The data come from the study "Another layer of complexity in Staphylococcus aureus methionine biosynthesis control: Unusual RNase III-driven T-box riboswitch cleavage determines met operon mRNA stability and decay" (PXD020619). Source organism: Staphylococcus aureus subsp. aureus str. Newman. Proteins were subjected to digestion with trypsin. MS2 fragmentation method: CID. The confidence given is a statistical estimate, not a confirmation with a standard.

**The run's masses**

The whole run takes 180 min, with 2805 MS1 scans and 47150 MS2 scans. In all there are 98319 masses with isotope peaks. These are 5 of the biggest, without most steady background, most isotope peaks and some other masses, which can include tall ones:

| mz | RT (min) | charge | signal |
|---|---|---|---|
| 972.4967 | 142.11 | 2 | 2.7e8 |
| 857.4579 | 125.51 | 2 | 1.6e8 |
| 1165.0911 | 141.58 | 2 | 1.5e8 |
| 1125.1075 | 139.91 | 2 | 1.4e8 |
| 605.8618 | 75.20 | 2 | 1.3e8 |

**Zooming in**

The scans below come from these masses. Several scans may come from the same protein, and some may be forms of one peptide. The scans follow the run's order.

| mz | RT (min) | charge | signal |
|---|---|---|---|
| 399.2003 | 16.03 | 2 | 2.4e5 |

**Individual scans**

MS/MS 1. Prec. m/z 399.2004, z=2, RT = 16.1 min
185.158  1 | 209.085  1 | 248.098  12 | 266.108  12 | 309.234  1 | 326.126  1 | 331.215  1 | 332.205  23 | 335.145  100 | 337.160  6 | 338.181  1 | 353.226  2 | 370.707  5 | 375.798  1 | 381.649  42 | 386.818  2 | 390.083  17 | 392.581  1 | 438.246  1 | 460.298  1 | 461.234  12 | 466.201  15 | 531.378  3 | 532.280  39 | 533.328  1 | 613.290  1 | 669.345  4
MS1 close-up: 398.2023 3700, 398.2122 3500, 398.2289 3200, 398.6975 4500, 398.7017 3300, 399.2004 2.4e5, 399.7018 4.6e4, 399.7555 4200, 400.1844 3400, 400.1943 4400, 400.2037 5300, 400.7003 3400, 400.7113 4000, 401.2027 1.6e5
Top hit: GAHAEFR[Label:13C(6)15N(4)] [0.99]
Ions assigned:
185.158  1 ? | 209.085  1 ? | 248.098  12 ? | 266.108  12 ? | 309.234  1 ? | 326.126  1 ? | 331.215  1 ? | 332.205  23 y2 | 335.145  100 ? | 337.160  6 b4 | 338.181  1 ? | 353.226  2 ? | 370.707  5 y6 2+ | 375.798  1 ? | 381.649  42 ? | 386.818  2 ? | 390.083  17 ? | 392.581  1 ? | 438.246  1 ? | 460.298  1 ? | 461.234  12 y3 | 466.201  15 b5 | 531.378  3 ? | 532.280  39 y4 | 533.328  1 ? | 613.290  1 b6 | 669.345  4 y5

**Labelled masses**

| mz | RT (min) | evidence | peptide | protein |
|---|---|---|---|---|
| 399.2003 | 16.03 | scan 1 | GAHAEFR[Label:13C(6)15N(4)] | ftnA |